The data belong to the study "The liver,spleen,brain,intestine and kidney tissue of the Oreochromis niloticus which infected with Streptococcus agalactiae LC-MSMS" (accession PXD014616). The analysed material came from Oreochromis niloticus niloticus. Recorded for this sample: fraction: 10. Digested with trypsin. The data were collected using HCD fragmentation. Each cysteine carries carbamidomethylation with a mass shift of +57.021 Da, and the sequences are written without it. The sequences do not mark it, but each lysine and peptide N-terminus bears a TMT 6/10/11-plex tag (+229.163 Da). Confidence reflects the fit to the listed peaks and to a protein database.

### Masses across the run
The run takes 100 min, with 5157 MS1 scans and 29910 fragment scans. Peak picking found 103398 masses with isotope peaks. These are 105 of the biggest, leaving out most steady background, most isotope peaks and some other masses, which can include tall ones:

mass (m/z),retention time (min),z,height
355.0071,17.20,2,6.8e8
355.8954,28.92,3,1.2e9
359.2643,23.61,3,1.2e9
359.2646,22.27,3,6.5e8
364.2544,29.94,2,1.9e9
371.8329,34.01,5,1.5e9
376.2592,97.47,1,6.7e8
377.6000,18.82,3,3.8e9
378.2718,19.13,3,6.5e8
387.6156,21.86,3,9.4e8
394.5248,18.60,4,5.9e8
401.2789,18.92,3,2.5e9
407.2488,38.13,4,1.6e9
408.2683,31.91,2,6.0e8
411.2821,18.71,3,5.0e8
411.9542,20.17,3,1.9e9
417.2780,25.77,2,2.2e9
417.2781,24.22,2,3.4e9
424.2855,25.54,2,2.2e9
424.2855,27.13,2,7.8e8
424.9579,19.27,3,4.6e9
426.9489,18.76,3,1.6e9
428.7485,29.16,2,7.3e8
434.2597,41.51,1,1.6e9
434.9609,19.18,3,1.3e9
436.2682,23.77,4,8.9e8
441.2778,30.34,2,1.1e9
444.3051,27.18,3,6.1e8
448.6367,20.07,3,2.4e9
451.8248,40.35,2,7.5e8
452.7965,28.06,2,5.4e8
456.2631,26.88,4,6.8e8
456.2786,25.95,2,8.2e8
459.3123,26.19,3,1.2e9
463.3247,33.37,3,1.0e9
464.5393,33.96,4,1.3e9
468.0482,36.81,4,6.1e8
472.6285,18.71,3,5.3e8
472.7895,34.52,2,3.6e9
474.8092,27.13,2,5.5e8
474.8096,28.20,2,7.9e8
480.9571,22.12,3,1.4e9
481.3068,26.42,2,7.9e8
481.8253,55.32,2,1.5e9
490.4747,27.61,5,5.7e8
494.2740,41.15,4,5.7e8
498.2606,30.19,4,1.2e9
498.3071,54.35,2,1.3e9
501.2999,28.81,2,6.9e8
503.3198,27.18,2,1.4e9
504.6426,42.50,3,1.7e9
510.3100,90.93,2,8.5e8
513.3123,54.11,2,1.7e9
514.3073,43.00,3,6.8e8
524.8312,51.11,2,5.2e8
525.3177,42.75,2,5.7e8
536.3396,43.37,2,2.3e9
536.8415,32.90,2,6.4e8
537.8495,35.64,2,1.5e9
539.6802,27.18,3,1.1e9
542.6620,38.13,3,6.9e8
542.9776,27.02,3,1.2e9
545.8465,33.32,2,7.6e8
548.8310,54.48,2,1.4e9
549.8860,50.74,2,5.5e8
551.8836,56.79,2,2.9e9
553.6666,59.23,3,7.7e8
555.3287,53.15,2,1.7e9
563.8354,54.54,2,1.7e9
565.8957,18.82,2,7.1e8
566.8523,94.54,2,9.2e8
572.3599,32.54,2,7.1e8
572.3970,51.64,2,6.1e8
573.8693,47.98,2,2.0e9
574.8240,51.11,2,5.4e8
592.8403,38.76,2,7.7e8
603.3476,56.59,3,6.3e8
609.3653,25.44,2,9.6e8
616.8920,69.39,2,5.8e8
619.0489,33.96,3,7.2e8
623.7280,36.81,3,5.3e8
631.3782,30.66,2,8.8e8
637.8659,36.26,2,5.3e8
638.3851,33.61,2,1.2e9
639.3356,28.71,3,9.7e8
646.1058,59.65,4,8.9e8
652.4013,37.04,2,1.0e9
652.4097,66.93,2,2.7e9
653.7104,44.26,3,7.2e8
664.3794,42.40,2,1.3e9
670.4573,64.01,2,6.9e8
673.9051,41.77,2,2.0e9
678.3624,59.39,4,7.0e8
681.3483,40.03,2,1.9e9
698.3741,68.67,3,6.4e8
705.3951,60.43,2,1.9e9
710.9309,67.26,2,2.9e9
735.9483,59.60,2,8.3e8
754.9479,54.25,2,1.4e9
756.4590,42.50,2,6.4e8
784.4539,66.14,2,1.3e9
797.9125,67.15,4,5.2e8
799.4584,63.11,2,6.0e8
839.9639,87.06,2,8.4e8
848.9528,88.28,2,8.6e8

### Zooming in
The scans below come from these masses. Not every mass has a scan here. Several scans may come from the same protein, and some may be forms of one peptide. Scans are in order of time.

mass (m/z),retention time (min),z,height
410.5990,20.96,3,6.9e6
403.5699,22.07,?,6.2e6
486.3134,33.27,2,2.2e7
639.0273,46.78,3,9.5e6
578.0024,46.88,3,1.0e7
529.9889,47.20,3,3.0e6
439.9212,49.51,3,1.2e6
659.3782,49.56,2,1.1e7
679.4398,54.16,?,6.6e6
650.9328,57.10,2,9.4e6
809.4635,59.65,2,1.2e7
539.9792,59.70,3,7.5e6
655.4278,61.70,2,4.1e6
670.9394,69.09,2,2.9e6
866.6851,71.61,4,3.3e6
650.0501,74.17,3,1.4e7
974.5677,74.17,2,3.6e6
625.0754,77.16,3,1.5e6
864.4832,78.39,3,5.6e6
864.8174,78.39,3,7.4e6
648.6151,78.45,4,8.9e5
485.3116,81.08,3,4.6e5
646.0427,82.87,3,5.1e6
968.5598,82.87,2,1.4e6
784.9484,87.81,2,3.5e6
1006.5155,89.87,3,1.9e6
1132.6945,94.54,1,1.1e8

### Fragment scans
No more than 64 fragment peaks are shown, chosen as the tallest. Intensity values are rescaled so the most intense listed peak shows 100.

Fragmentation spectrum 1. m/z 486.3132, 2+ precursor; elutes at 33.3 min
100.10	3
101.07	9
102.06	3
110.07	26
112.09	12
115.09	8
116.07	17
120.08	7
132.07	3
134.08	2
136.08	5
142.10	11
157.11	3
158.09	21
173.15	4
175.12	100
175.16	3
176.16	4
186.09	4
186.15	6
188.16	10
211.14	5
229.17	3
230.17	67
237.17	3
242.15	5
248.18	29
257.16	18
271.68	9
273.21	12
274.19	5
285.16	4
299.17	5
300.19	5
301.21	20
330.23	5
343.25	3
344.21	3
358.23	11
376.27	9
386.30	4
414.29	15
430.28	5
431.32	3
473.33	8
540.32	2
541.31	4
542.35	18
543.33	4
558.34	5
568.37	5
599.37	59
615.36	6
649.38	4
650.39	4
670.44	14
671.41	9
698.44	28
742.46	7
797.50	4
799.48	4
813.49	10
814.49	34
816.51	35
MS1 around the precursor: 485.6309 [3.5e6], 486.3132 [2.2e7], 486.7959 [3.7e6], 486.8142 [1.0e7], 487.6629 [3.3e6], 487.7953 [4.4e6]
Peaks accounted for: 175.12 (y1+), 274.19 (y2+), 430.28 (y4+), 558.34 (y5+), 301.21 (b1+), 414.29 (b2+), 542.35 (b3+), 599.37 (b4+), 698.44 (b5+), 797.50 (b6+), 157.11 (y1-H2O+), 158.09 (y1-NH3+), 257.16 (y2-NH3+), 541.31 (y5-NH3+), 273.21 (a1+), 386.30 (a2+), 670.44 (a5+), 186.09 (int(QG)), 242.15 (int(LQ)), 285.16 (int(QGV)), 299.17 (int(LQG)), 101.07 (imm Q), 112.09 (imm R-NH3), 230.17 (tag ion)
Interpretation: ALQGVVR (99%)

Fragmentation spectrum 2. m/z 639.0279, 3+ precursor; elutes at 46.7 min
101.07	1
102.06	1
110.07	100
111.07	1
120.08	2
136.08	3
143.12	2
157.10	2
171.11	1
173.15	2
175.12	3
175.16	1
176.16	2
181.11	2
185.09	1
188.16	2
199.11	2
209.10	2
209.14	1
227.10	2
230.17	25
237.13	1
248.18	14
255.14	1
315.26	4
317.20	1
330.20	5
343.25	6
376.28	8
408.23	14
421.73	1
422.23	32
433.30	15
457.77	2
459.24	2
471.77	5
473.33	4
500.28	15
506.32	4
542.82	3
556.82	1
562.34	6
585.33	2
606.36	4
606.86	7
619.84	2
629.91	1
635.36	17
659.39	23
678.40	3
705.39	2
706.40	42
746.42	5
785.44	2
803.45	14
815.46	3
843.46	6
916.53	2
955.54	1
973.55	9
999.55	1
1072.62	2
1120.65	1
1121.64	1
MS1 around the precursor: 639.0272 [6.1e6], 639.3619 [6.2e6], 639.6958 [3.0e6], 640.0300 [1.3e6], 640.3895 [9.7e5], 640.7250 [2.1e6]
Peaks accounted for: 376.28 (y1+), 433.30 (y2+), 562.34 (y3+), 659.39 (y4+), 330.20 (y4++), 746.42 (y5+), 803.45 (y6+), 916.53 (y7+), 973.55 (y8+), 1072.62 (y9+), 343.25 (b1+), 506.32 (b2+), 635.36 (b3+), 706.40 (b4+), 843.46 (b5+), 422.23 (b5++), 471.77 (b6++), 999.55 (b7+), 500.28 (b7++), 556.82 (b8++), 585.33 (b9++), 785.44 (y6-H2O+), 955.54 (y8-H2O+), 619.84 (b10-H2O++), 315.26 (a1+), 678.40 (a4+), 815.46 (a5+), 143.12 (int(GI-CO)), 157.10 (int(VG)), 171.11 (int(GI)), 181.11 (int(AH-CO)), 185.09 (int(SP)), 199.11 (int(PE-CO)), 209.10 (int(AH)), 209.14 (int(HV-CO)), 227.10 (int(PE)), 237.13 (int(HV)), 102.06 (imm E), 110.07 (imm H), 136.08 (imm Y), 230.17 (tag ion)
Interpretation: IYEAHVGIGSPEGK (99%)

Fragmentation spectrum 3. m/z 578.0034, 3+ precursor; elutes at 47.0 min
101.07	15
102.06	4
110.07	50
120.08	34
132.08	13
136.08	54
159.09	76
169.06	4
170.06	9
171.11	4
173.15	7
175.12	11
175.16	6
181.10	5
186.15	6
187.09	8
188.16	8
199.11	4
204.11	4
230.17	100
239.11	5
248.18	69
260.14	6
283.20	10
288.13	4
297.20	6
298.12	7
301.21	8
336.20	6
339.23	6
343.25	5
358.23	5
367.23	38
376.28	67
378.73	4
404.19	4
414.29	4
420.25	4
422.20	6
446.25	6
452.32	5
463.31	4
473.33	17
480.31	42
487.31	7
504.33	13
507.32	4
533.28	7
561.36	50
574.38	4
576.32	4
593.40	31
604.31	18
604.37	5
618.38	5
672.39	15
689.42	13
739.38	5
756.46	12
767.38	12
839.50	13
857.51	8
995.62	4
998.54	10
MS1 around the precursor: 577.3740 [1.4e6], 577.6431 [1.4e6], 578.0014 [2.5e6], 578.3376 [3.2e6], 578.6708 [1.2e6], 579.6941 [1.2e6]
Peaks accounted for: 376.28 (y1+), 504.33 (y2+), 561.36 (y3+), 689.42 (y4+), 367.23 (b1+), 480.31 (b2+), 593.40 (b3+), 297.20 (b3++), 756.46 (b4+), 378.73 (b4++), 857.51 (b5+), 487.31 (y2-NH3+), 672.39 (y4-NH3+), 839.50 (b5-H2O+), 420.25 (b5-H2O++), 339.23 (a1+), 452.32 (a2+), 260.14 (int(TW-CO)), 288.13 (int(TW)), 101.07 (imm Q), 110.07 (imm H), 136.08 (imm Y), 159.09 (imm W), 230.17 (tag ion)
Interpretation: HIIYTWQGQK (99%)

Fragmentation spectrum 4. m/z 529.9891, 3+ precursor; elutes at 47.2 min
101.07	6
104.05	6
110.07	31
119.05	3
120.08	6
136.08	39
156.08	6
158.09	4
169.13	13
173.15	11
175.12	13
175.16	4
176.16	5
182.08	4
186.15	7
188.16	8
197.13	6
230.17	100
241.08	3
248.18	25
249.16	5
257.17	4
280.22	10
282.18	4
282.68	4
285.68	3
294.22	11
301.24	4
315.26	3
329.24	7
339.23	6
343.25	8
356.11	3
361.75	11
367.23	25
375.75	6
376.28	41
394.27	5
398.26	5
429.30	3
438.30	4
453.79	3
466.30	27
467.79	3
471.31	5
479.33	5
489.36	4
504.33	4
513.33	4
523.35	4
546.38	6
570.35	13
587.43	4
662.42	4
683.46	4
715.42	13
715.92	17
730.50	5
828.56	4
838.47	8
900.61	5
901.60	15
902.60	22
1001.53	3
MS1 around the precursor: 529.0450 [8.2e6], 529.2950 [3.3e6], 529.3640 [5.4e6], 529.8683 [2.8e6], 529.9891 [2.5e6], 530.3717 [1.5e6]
Peaks accounted for: 376.28 (y1+), 523.35 (y2+), 838.47 (y5+), 1001.53 (y6+), 587.43 (b1+), 294.22 (b1++), 375.75 (b2++), 467.79 (b4++), 104.05 (imm M), 120.08 (imm F), 136.08 (imm Y), 230.17 (tag ion)
Interpretation: KYPSMFK (95%)

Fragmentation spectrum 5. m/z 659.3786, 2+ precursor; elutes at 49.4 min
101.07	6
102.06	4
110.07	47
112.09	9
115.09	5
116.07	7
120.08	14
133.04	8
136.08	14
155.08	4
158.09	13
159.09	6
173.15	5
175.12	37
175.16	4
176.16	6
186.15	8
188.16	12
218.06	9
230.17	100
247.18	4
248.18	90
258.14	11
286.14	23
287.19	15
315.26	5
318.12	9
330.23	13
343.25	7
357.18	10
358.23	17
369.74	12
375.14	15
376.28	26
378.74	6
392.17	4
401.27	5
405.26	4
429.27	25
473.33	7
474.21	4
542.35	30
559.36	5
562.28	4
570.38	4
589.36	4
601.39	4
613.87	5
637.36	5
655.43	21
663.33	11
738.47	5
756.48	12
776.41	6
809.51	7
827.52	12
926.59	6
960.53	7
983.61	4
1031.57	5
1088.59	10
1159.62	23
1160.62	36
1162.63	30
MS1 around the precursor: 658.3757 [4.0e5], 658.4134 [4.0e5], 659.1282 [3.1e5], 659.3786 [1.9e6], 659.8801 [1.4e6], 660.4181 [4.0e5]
Peaks accounted for: 175.12 (y1+), 392.17 (y3+), 562.28 (y5+), 663.33 (y6+), 776.41 (y7+), 960.53 (y9+), 1031.57 (y10+), 287.19 (b1+), 358.23 (b2+), 429.27 (b3+), 542.35 (b4+), 655.43 (b5+), 756.48 (b6+), 827.52 (b7+), 926.59 (b8+), 983.61 (b9+), 158.09 (y1-NH3+), 318.12 (y2-NH3+), 375.14 (y3-NH3+), 474.21 (y4-NH3+), 738.47 (b6-H2O+), 809.51 (b7-H2O+), 330.23 (a2+), 401.27 (a3+), 112.09 (imm R-NH3), 133.04 (imm C(cam)), 230.17 (tag ion)
Interpretation: GAALITAVGCR (99%)

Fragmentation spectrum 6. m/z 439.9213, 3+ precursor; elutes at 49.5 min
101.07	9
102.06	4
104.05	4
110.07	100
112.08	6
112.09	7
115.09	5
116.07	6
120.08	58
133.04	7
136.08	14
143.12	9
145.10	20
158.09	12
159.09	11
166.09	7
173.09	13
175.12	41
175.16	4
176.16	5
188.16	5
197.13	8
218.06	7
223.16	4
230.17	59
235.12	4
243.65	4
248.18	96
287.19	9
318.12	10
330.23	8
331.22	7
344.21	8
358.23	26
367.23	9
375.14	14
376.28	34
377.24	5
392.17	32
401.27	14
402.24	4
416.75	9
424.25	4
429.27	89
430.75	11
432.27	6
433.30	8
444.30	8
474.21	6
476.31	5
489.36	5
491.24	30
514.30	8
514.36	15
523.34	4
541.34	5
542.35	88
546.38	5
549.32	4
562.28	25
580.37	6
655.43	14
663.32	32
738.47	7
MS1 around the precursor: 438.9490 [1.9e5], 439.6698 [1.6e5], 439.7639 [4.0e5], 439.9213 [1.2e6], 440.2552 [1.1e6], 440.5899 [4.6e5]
The same neutral mass as scan 5, in a different charge state and at about the same time. Shared peaks include scan 5's b2+, b3+, b4+, b5+, y1+, y3+, y5+ and y6+.
Peaks accounted for: 175.12 (y1+), 392.17 (y3+), 491.24 (y4+), 562.28 (y5+), 663.32 (y6+), 287.19 (b1+), 358.23 (b2+), 429.27 (b3+), 542.35 (b4+), 655.43 (b5+), 158.09 (y1-NH3+), 318.12 (y2-NH3+), 375.14 (y3-NH3+), 474.21 (y4-NH3+), 738.47 (b6-H2O+), 330.23 (a2+), 401.27 (a3+), 514.36 (a4+), 145.10 (int(TA-CO)), 173.09 (int(TA)), 218.06 (int(GC)), 112.09 (imm R-NH3), 133.04 (imm C(cam)), 230.17 (tag ion)
Interpretation: GAALITAVGCR (99%)

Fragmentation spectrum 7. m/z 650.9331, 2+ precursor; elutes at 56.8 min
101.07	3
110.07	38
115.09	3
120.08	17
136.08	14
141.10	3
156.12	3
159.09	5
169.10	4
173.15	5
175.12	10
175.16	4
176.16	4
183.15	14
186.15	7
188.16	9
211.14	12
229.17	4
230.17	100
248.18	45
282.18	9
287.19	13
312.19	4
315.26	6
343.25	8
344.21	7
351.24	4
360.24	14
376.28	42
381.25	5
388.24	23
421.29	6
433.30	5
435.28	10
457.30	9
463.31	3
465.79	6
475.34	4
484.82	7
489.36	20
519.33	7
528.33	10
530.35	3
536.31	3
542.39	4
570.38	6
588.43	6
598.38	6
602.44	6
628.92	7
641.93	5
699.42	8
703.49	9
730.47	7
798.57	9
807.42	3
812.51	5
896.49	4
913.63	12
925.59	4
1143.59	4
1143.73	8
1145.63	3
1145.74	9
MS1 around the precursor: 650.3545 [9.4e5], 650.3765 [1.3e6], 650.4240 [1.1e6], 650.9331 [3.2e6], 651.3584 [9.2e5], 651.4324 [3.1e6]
Peaks accounted for: 376.28 (y1+), 489.36 (y2+), 602.44 (y3+), 703.49 (y4+), 913.63 (y6+), 287.19 (b1+), 388.24 (b2+), 598.38 (b4+), 699.42 (b5+), 812.51 (b6+), 925.59 (b7+), 798.57 (y5-H2O+), 360.24 (a2+), 457.30 (a3+), 570.38 (a4+), 641.93 (precursor-H2O++), 312.19 (int(TPI)), 230.17 (tag ion)
Interpretation: GTPITILK (99%)

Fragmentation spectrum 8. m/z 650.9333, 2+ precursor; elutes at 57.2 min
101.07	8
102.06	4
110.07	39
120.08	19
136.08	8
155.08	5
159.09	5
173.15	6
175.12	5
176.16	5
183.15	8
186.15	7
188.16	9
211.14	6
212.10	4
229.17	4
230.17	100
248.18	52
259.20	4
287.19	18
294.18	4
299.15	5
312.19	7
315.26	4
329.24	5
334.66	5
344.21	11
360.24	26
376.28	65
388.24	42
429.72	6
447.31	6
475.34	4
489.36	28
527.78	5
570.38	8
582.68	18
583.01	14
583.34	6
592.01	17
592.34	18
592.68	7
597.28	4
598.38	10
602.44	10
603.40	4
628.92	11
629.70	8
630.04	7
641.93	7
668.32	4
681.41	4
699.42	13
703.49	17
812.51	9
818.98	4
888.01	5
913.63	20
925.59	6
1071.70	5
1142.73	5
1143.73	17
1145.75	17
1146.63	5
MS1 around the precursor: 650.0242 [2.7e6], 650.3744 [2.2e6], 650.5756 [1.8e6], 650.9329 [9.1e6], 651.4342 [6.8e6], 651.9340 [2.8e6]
The same precursor as scan 7 and at about the same time. Shared peaks include scan 7's b5+, b6+, b7+, y1+, y2+, y3+, y4+ and y6+.
Peaks accounted for: 376.28 (y1+), 489.36 (y2+), 602.44 (y3+), 703.49 (y4+), 913.63 (y6+), 287.19 (b1+), 388.24 (b2+), 598.38 (b4+), 699.42 (b5+), 812.51 (b6+), 925.59 (b7+), 681.41 (b5-H2O+), 259.20 (a1+), 360.24 (a2+), 570.38 (a4+), 641.93 (precursor-H2O++), 294.18 (int(TPI-H2O)), 312.19 (int(TPI)), 230.17 (tag ion)
Interpretation: GTPITILK (99%)

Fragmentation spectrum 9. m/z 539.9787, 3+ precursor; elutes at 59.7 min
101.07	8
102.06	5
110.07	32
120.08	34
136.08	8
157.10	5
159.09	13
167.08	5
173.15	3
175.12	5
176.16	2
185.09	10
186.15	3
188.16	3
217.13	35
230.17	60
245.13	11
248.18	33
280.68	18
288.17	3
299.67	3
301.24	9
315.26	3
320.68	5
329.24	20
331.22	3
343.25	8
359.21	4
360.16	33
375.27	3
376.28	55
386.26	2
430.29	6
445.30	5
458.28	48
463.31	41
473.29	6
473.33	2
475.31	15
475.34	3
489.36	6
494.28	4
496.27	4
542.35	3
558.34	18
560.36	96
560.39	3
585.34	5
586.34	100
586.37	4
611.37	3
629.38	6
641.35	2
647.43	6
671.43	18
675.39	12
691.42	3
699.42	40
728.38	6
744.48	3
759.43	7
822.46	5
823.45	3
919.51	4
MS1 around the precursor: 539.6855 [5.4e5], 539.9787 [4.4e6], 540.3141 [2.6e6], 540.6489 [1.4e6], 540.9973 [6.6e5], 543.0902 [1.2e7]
Peaks accounted for: 376.28 (y1+), 463.31 (y2+), 560.36 (y3+), 280.68 (y3++), 675.39 (y4+), 822.46 (y5+), 919.51 (y6+), 329.24 (b1+), 458.28 (b2+), 586.34 (b3+), 699.42 (b4+), 445.30 (y2-H2O+), 542.35 (y3-H2O+), 301.24 (a1+), 430.29 (a2+), 558.34 (a3+), 671.43 (a4+), 157.10 (int(PS-CO)), 167.08 (int(PS-H2O)), 185.09 (int(PS)), 217.13 (int(PF-CO)), 245.13 (int(PF)), 360.16 (int(PFD)), 101.07 (imm Q), 102.06 (imm E), 120.08 (imm F), 230.17 (tag ion)
Interpretation: VEQIPFDPSK (99%)

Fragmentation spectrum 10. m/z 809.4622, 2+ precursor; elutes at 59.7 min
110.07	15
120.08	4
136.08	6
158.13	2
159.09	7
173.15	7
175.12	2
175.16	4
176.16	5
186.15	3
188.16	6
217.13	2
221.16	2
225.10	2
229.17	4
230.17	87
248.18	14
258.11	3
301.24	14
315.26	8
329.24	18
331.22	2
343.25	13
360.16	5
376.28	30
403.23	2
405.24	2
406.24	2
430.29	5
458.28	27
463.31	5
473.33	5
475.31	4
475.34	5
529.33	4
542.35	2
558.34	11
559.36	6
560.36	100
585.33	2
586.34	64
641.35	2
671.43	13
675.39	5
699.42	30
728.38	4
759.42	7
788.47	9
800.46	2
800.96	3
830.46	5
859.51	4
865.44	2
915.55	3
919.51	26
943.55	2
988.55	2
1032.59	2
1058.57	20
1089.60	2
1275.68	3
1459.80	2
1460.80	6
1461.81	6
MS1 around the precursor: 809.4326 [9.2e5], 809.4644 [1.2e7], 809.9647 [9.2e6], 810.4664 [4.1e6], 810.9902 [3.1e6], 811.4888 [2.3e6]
Same neutral mass as scan 9, at another charge and at about the same time. Shared peaks include that scan's b2+, b3+, b4+, y1+, y2+, y3+, y4+ and y6+.
Peaks accounted for: 376.28 (y1+), 463.31 (y2+), 560.36 (y3+), 675.39 (y4+), 919.51 (y6+), 1032.59 (y7+), 329.24 (b1+), 458.28 (b2+), 586.34 (b3+), 699.42 (b4+), 943.55 (b6+), 1058.57 (b7+), 542.35 (y3-H2O+), 301.24 (a1+), 430.29 (a2+), 558.34 (a3+), 671.43 (a4+), 915.55 (a6+), 800.46 (precursor-H2O++), 800.96 (precursor-NH3++), 258.11 (int(EQ)), 360.16 (int(PFD)), 120.08 (imm F), 230.17 (tag ion)
Interpretation: VEQIPFDPSK (98%)

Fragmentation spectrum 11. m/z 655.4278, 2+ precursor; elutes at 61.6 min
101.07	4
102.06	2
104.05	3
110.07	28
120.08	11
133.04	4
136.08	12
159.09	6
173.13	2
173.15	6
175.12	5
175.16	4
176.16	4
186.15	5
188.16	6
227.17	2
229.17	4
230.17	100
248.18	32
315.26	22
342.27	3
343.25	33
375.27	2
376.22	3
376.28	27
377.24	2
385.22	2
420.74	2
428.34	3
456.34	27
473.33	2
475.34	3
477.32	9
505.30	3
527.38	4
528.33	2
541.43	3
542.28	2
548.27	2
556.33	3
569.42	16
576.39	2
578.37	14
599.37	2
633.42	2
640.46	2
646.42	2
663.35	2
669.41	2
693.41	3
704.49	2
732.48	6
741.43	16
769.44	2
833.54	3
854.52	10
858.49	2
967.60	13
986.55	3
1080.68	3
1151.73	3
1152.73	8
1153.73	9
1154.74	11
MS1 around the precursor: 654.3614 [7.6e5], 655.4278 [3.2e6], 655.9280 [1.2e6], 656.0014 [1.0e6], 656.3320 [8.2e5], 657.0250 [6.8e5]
Peaks accounted for: 376.28 (y1+), 477.32 (y2+), 578.37 (y3+), 741.43 (y4+), 854.52 (y5+), 967.60 (y6+), 343.25 (b1+), 456.34 (b2+), 569.42 (b3+), 732.48 (b4+), 833.54 (b5+), 315.26 (a1+), 428.34 (a2+), 541.43 (a3+), 704.49 (a4+), 646.42 (precursor-H2O++), 227.17 (int(LL)), 136.08 (imm Y), 230.17 (tag ion)
Interpretation: ILLYTTK (99%)

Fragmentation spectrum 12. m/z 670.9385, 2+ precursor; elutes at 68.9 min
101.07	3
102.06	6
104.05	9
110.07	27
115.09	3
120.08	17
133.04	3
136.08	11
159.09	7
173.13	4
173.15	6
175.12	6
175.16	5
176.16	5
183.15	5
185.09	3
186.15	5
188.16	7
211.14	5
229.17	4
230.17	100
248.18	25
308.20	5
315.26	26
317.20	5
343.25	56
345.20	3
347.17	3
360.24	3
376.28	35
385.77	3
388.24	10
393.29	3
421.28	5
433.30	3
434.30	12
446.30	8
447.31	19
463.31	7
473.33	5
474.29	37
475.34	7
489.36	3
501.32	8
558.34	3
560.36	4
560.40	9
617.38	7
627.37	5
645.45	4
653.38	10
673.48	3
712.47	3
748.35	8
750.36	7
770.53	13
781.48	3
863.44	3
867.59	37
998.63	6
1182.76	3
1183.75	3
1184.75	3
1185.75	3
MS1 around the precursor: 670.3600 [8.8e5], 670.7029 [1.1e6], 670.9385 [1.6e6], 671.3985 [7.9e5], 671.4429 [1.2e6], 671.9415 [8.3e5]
Peaks accounted for: 376.28 (y1+), 447.31 (y2+), 560.40 (y3+), 673.48 (y4+), 770.53 (y5+), 385.77 (y5++), 867.59 (y6+), 434.30 (y6++), 998.63 (y7+), 343.25 (b1+), 474.29 (b2+), 781.48 (b5+), 315.26 (a1+), 446.30 (a2+), 183.15 (int(PL-CO)), 211.14 (int(PL)), 308.20 (int(PPL)), 421.28 (int(PPLI)), 104.05 (imm M), 230.17 (tag ion)
Interpretation: LMPPLIAK (99%)

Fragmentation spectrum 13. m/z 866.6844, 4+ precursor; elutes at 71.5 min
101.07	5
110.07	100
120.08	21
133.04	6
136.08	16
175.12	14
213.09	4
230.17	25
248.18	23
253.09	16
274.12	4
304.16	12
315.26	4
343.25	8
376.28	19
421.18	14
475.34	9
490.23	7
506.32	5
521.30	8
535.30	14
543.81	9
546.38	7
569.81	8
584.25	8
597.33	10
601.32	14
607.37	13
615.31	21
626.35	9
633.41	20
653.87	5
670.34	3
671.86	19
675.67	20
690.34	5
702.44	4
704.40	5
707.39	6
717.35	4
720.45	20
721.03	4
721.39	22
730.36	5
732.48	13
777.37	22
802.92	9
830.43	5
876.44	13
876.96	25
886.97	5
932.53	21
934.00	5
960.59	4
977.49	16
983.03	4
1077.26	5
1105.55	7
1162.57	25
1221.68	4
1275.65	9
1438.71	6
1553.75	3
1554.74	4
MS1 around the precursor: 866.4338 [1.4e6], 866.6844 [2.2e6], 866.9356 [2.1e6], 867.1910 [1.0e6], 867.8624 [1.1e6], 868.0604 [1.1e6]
Peaks accounted for: 175.12 (y1+), 304.16 (y2+), 490.23 (y4+), 690.34 (y6+), 777.37 (y7+), 876.44 (y8+), 977.49 (y9+), 1105.55 (y10+), 1162.57 (y11+), 1275.65 (y12+), 1438.71 (y13+), 1553.75 (y14+), 343.25 (b1+), 506.32 (b2+), 607.37 (b3+), 720.45 (b4+), 932.53 (b6+), 535.30 (b7++), 615.31 (b8++), 671.86 (b9++), 721.39 (b10++), 802.92 (b11++), 886.97 (b13++), 675.67 (b15+++), 702.44 (b4-H2O+), 315.26 (a1+), 213.09 (int(PD)), 253.09 (int(DH)), 274.12 (int(CL)), 421.18 (int(PAHD)), 584.25 (int(PAHDY)), 101.07 (imm Q), 110.07 (imm H), 133.04 (imm C(cam)), 136.08 (imm Y), 230.17 (tag ion), 1554.74 (y14+ isotope)
Interpretation: IYTLPDHCLVYPAHDYLGQTVSTVGEER as its M+1 isotope (99%)

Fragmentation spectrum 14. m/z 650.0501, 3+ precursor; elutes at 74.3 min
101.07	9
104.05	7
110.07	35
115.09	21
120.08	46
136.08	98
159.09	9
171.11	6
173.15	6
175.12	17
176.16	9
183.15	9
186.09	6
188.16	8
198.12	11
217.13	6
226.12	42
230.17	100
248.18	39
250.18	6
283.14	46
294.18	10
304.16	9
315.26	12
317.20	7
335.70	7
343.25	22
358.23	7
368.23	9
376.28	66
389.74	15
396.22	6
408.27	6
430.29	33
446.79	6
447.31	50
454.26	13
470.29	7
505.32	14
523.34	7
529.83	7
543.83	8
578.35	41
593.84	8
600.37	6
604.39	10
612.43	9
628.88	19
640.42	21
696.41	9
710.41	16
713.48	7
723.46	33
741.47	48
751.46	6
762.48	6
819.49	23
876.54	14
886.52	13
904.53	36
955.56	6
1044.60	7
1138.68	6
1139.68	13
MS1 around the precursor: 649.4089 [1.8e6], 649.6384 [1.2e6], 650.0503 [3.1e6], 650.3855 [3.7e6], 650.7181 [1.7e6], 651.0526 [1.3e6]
Peaks accounted for: 376.28 (y1+), 447.31 (y2+), 578.35 (y3+), 762.48 (y5+), 819.49 (y6+), 1044.60 (y8+), 343.25 (b1+), 430.29 (b2+), 640.42 (b4+), 741.47 (b5+), 904.53 (b6+), 723.46 (b5-H2O+), 886.52 (b6-H2O+), 315.26 (a1+), 612.43 (a4+), 713.48 (a5+), 876.54 (a6+), 171.11 (int(GL)), 186.09 (int(QG)), 198.12 (int(PQ-CO)), 226.12 (int(PQ)), 283.14 (int(PQG)), 396.22 (int(PQGL)), 101.07 (imm Q), 104.05 (imm M), 136.08 (imm Y), 230.17 (tag ion)
Interpretation: LSPITYPQGLAMAK (99%)

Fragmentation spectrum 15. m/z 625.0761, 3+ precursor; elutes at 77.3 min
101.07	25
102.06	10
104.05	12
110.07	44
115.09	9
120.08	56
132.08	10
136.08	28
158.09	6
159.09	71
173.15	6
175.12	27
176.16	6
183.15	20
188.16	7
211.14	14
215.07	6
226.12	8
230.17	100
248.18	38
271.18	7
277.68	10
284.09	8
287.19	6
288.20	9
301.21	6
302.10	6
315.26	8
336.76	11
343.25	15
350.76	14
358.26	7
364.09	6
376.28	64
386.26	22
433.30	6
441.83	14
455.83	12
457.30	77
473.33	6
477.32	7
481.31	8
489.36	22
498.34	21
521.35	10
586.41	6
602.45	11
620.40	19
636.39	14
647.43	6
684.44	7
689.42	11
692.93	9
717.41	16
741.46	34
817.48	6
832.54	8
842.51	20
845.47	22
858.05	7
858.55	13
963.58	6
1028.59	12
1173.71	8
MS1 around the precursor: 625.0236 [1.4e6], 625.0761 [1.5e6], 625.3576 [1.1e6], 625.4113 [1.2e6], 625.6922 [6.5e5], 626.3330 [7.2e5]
Peaks accounted for: 376.28 (y1+), 489.36 (y2+), 602.45 (y3+), 832.54 (y5+), 963.58 (y6+), 1173.71 (y8+), 343.25 (b1+), 350.76 (b2++), 455.83 (b4++), 521.35 (b5++), 636.39 (b7++), 692.93 (b8++), 358.26 (y1-H2O+), 315.26 (a1+), 102.06 (imm E), 104.05 (imm M), 230.17 (tag ion)
Interpretation: LKPLMTELLK (99%)

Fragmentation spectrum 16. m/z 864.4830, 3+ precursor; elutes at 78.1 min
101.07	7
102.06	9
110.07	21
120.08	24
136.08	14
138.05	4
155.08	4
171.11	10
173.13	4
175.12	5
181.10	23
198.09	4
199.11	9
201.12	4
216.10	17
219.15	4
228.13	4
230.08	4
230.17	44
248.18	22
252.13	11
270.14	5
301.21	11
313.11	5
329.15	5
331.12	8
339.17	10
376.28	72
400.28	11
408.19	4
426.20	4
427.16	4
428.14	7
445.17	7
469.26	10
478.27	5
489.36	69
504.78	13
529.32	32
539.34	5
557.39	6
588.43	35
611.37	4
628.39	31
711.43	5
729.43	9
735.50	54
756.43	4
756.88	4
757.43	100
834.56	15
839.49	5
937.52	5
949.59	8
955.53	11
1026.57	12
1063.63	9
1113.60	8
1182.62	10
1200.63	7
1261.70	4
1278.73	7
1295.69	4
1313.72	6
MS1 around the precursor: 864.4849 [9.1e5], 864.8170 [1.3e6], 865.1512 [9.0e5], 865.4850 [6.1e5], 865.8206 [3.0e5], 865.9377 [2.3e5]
Peaks accounted for: 376.28 (y1+), 489.36 (y2+), 588.43 (y3+), 735.50 (y4+), 834.56 (y5+), 949.59 (y6+), 1063.63 (y7+), 1278.73 (y9+), 301.21 (b1+), 400.28 (b2+), 529.32 (b3+), 628.39 (b4+), 757.43 (b5+), 955.53 (b7+), 1026.57 (b8+), 1113.60 (b9+), 1200.63 (b10+), 1313.72 (b11+), 1261.70 (y9-NH3+), 937.52 (b7-H2O+), 1182.62 (b10-H2O+), 1295.69 (b11-H2O+), 729.43 (a5+), 171.11 (int(PT-CO)), 173.13 (int(SL-CO)), 181.10 (int(PT-H2O)), 198.09 (int(NT-H2O)), 199.11 (int(PT)), 201.12 (int(SL)), 216.10 (int(NT)), 228.13 (int(LN)), 230.08 (int(ND)), 252.13 (int(PTA-H2O)), 270.14 (int(PTA)), 313.11 (int(TND-H2O)), 329.15 (int(NDV)), 331.12 (int(TND)), 445.17 (int(NTND)), 102.06 (imm E), 120.08 (imm F), 230.17 (tag ion)
Interpretation: AVEVEPTASSLNTNDVFVLK (99%)

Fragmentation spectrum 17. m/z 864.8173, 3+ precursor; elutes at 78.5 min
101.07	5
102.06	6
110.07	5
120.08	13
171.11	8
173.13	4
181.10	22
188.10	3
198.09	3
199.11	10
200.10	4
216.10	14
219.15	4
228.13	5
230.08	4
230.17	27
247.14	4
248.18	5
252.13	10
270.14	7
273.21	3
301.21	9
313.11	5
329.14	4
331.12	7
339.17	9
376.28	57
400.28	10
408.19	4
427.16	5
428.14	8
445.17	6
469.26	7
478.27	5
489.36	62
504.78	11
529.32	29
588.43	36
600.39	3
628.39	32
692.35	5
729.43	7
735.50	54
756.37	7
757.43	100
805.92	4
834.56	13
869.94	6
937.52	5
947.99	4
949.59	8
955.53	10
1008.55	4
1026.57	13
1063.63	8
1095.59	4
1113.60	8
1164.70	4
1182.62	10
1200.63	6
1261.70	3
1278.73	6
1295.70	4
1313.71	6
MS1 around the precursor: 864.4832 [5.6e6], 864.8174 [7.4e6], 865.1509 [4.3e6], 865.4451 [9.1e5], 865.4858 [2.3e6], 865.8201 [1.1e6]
Peaks accounted for: 376.28 (y1+), 489.36 (y2+), 588.43 (y3+), 735.50 (y4+), 834.56 (y5+), 949.59 (y6+), 1063.63 (y7+), 1278.73 (y9+), 301.21 (b1+), 400.28 (b2+), 529.32 (b3+), 628.39 (b4+), 757.43 (b5+), 955.53 (b7+), 1026.57 (b8+), 1113.60 (b9+), 1200.63 (b10+), 1313.71 (b11+), 1261.70 (y9-NH3+), 937.52 (b7-H2O+), 1008.55 (b8-H2O+), 1095.59 (b9-H2O+), 1182.62 (b10-H2O+), 1295.70 (b11-H2O+), 273.21 (a1+), 600.39 (a4+), 729.43 (a5+), 171.11 (int(PT-CO)), 181.10 (int(PT-H2O)), 188.10 (int(NT-CO)), 198.09 (int(NT-H2O)), 199.11 (int(PT)), 216.10 (int(NT)), 219.15 (int(VF-CO)), 228.13 (int(LN)), 230.08 (int(ND)), 247.14 (int(VF)), 252.13 (int(PTA-H2O)), 270.14 (int(PTA)), 313.11 (int(TND-H2O)), 329.14 (int(NDV)), 331.12 (int(TND)), 445.17 (int(NTND)), 102.06 (imm E), 120.08 (imm F), 230.17 (tag ion)
Interpretation: AVEVEPTASSLNTNDVFVLK as its M+1 isotope (99%)

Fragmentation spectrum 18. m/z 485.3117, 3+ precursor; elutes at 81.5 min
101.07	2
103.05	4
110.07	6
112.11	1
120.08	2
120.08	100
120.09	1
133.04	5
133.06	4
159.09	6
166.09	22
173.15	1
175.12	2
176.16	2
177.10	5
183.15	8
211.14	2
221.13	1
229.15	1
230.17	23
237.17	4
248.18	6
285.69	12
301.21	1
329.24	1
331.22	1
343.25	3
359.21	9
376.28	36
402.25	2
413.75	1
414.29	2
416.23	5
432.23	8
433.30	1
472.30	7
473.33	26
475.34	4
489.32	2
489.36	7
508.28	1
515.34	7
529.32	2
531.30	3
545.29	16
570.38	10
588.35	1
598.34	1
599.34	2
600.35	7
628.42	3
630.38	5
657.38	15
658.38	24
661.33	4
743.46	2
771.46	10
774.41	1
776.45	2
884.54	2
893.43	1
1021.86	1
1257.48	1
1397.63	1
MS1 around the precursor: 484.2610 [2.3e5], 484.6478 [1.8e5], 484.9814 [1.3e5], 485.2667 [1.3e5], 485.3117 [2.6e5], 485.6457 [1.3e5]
Peaks accounted for: 376.28 (y1+), 473.33 (y2+), 237.17 (y2++), 570.38 (y3+), 285.69 (y3++), 545.29 (b2+), 658.38 (b3+), 771.46 (b4+), 884.54 (b5+), 630.38 (a3+), 743.46 (a4+), 159.09 (imm W), 230.17 (tag ion)
Interpretation: WELILPPK (80%)

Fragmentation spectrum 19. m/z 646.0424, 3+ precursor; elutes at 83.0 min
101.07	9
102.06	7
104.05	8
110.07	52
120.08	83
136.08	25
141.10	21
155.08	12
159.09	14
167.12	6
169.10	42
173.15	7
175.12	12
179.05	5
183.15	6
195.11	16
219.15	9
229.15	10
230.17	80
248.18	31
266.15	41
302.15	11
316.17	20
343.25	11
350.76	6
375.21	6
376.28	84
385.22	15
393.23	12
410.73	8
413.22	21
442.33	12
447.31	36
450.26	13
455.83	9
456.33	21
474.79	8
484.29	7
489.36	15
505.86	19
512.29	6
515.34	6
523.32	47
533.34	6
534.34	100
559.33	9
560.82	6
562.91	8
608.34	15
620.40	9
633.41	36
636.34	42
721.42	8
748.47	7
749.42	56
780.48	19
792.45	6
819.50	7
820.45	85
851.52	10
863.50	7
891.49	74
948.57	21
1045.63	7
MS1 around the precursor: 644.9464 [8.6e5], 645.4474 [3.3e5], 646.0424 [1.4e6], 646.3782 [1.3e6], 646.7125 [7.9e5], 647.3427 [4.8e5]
Peaks accounted for: 376.28 (y1+), 447.31 (y2+), 534.34 (y3+), 633.41 (y4+), 780.48 (y5+), 851.52 (y6+), 948.57 (y7+), 474.79 (y7++), 1045.63 (y8+), 523.32 (y8++), 393.23 (b1+), 450.26 (b2+), 636.34 (b3+), 749.42 (b4+), 820.45 (b5+), 891.49 (b6+), 608.34 (a3+), 721.42 (a4+), 792.45 (a5+), 141.10 (int(AP-CO)), 167.12 (int(PP-CO)), 169.10 (int(AP)), 195.11 (int(PP)), 266.15 (int(APP)), 316.17 (int(PAF)), 413.22 (int(PPAF)), 512.29 (int(PPAFV)), 120.08 (imm F), 136.08 (imm Y), 159.09 (imm W), 230.17 (tag ion)
Interpretation: YGWLAAPPAFVSAK (99%)

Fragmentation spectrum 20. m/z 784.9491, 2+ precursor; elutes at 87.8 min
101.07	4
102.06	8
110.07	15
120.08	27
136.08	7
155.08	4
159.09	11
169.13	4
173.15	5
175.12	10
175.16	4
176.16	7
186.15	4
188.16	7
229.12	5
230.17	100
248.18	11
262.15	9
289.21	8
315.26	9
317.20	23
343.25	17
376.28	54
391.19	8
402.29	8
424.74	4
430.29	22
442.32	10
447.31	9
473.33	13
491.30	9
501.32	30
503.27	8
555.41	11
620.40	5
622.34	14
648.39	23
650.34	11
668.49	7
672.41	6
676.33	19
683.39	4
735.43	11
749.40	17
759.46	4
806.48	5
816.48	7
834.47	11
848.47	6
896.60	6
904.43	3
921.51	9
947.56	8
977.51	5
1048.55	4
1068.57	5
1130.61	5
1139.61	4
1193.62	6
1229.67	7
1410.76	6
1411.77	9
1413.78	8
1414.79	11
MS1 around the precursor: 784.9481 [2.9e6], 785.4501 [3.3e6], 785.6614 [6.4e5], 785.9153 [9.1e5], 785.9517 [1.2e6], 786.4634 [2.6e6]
Peaks accounted for: 376.28 (y1+), 491.30 (y2+), 622.34 (y3+), 735.43 (y4+), 921.51 (y5+), 1068.57 (y6+), 1139.61 (y7+), 317.20 (b1+), 430.29 (b2+), 501.32 (b3+), 648.39 (b4+), 834.47 (b5+), 947.56 (b6+), 1193.62 (b8+), 289.21 (a1+), 402.29 (a2+), 473.33 (a3+), 620.40 (a4+), 806.48 (a5+), 120.08 (imm F), 159.09 (imm W), 230.17 (tag ion)
Interpretation: SLAFWLMDK (99%)

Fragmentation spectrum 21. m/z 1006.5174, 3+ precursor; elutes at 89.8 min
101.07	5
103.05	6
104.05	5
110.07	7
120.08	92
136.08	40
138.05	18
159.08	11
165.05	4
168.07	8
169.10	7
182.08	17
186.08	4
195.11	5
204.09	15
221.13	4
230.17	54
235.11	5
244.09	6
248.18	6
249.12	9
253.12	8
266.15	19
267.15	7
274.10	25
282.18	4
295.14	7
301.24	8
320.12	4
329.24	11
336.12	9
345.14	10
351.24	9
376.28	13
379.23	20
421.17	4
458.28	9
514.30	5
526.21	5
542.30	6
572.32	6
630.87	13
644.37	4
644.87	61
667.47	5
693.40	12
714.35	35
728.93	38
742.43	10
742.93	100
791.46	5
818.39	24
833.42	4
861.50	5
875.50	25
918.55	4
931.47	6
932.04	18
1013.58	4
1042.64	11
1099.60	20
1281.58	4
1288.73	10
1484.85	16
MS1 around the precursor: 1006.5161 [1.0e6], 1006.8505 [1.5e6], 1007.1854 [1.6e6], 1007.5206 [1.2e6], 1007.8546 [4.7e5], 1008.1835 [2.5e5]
Peaks accounted for: 182.08 (y1+), 253.12 (y2+), 526.21 (y5+), 329.24 (b1+), 458.28 (b2+), 572.32 (b3+), 818.39 (b5+), 931.47 (b6+), 1288.73 (b7+), 644.87 (b7++), 693.40 (b8++), 1484.85 (b9+), 742.93 (b9++), 791.46 (b10++), 875.50 (b12++), 932.04 (b13++), 1013.58 (b14++), 1099.60 (b16++), 235.11 (y2-H2O+), 301.24 (a1+), 159.08 (int(TG)), 169.10 (int(PA)), 195.11 (int(PP)), 221.13 (int(FT-CO)), 244.09 (int(EN)), 249.12 (int(FT)), 266.15 (int(PPA)), 267.15 (int(FF-CO)), 274.10 (int(TGD)), 282.18 (int(PAL)), 295.14 (int(FF)), 320.12 (int(GDF)), 336.12 (int(YGD)), 345.14 (int(TGDA)), 379.23 (int(PPAL)), 421.17 (int(FTGD)), 542.30 (int(PPALY)), 667.47 (int(LKPV)), 104.05 (imm M), 120.08 (imm F), 136.08 (imm Y), 230.17 (tag ion)
Interpretation: VENMDLKPVPPALYGDFFTGDAY (99%)

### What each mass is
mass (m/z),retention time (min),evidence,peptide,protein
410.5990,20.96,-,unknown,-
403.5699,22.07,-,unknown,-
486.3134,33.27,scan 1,ALQGVVR,scinla
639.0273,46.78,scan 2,IYEAHVGIGSPEGK,GBE1
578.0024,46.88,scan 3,HIIYTWQGQK,scinla
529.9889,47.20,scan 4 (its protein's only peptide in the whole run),KYPSMFK,AHCYL2 (rests on one peptide)
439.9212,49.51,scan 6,GAALITAVGCR,HK1
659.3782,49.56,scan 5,GAALITAVGCR,HK1
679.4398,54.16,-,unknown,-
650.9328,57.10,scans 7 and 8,GTPITILK,scinla
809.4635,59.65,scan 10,VEQIPFDPSK,scinla
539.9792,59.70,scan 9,VEQIPFDPSK,scinla
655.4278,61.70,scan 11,ILLYTTK,scinla
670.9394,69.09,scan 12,LMPPLIAK,tnpo2
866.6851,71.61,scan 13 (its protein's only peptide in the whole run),IYTLPDHCLVYPAHDYLGQTVSTVGEER as its M+1 isotope,ETHE1 (rests on one peptide)
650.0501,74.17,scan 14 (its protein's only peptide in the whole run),LSPITYPQGLAMAK,RAC1 (rests on one peptide)
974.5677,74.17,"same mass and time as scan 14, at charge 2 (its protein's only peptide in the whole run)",LSPITYPQGLAMAK,RAC1 (rests on one peptide)
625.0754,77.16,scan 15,LKPLMTELLK,tnpo2
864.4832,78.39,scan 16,AVEVEPTASSLNTNDVFVLK,scinla
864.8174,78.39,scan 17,AVEVEPTASSLNTNDVFVLK as its M+1 isotope,scinla
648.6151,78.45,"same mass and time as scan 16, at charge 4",AVEVEPTASSLNTNDVFVLK,scinla
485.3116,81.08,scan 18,WELILPPK (uncertain),"GBE1, if the peptide is right"
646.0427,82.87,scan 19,YGWLAAPPAFVSAK,GBE1
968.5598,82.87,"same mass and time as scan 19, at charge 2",YGWLAAPPAFVSAK,GBE1
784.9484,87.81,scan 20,SLAFWLMDK,GBE1
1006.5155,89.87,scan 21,VENMDLKPVPPALYGDFFTGDAY,scinla
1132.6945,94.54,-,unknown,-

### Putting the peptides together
- Scans 1, 3, 7, 8, 9, 10, 11, 16, 17 and 21: 7 peptides of Scinderin like a (scinla, A0A669BZ75). These scans cover residues 22-51, 361-370, 432-441, 524-543, 602-608 and 683-690 of its 720 residues.
- Scans 2, 19 and 20: 3 peptides of 1,4-alpha-glucan branching enzyme (GBE1, I3JE20). These scans cover residues 212-225, 502-510 and 607-620 of its 730 residues. Scan 18 may belong here too.
- Scans 12 and 15: 2 peptides of Transportin 2a (tnpo2, A0A669CXQ7). These scans cover residues 479-488 and 566-573 of its 895 residues.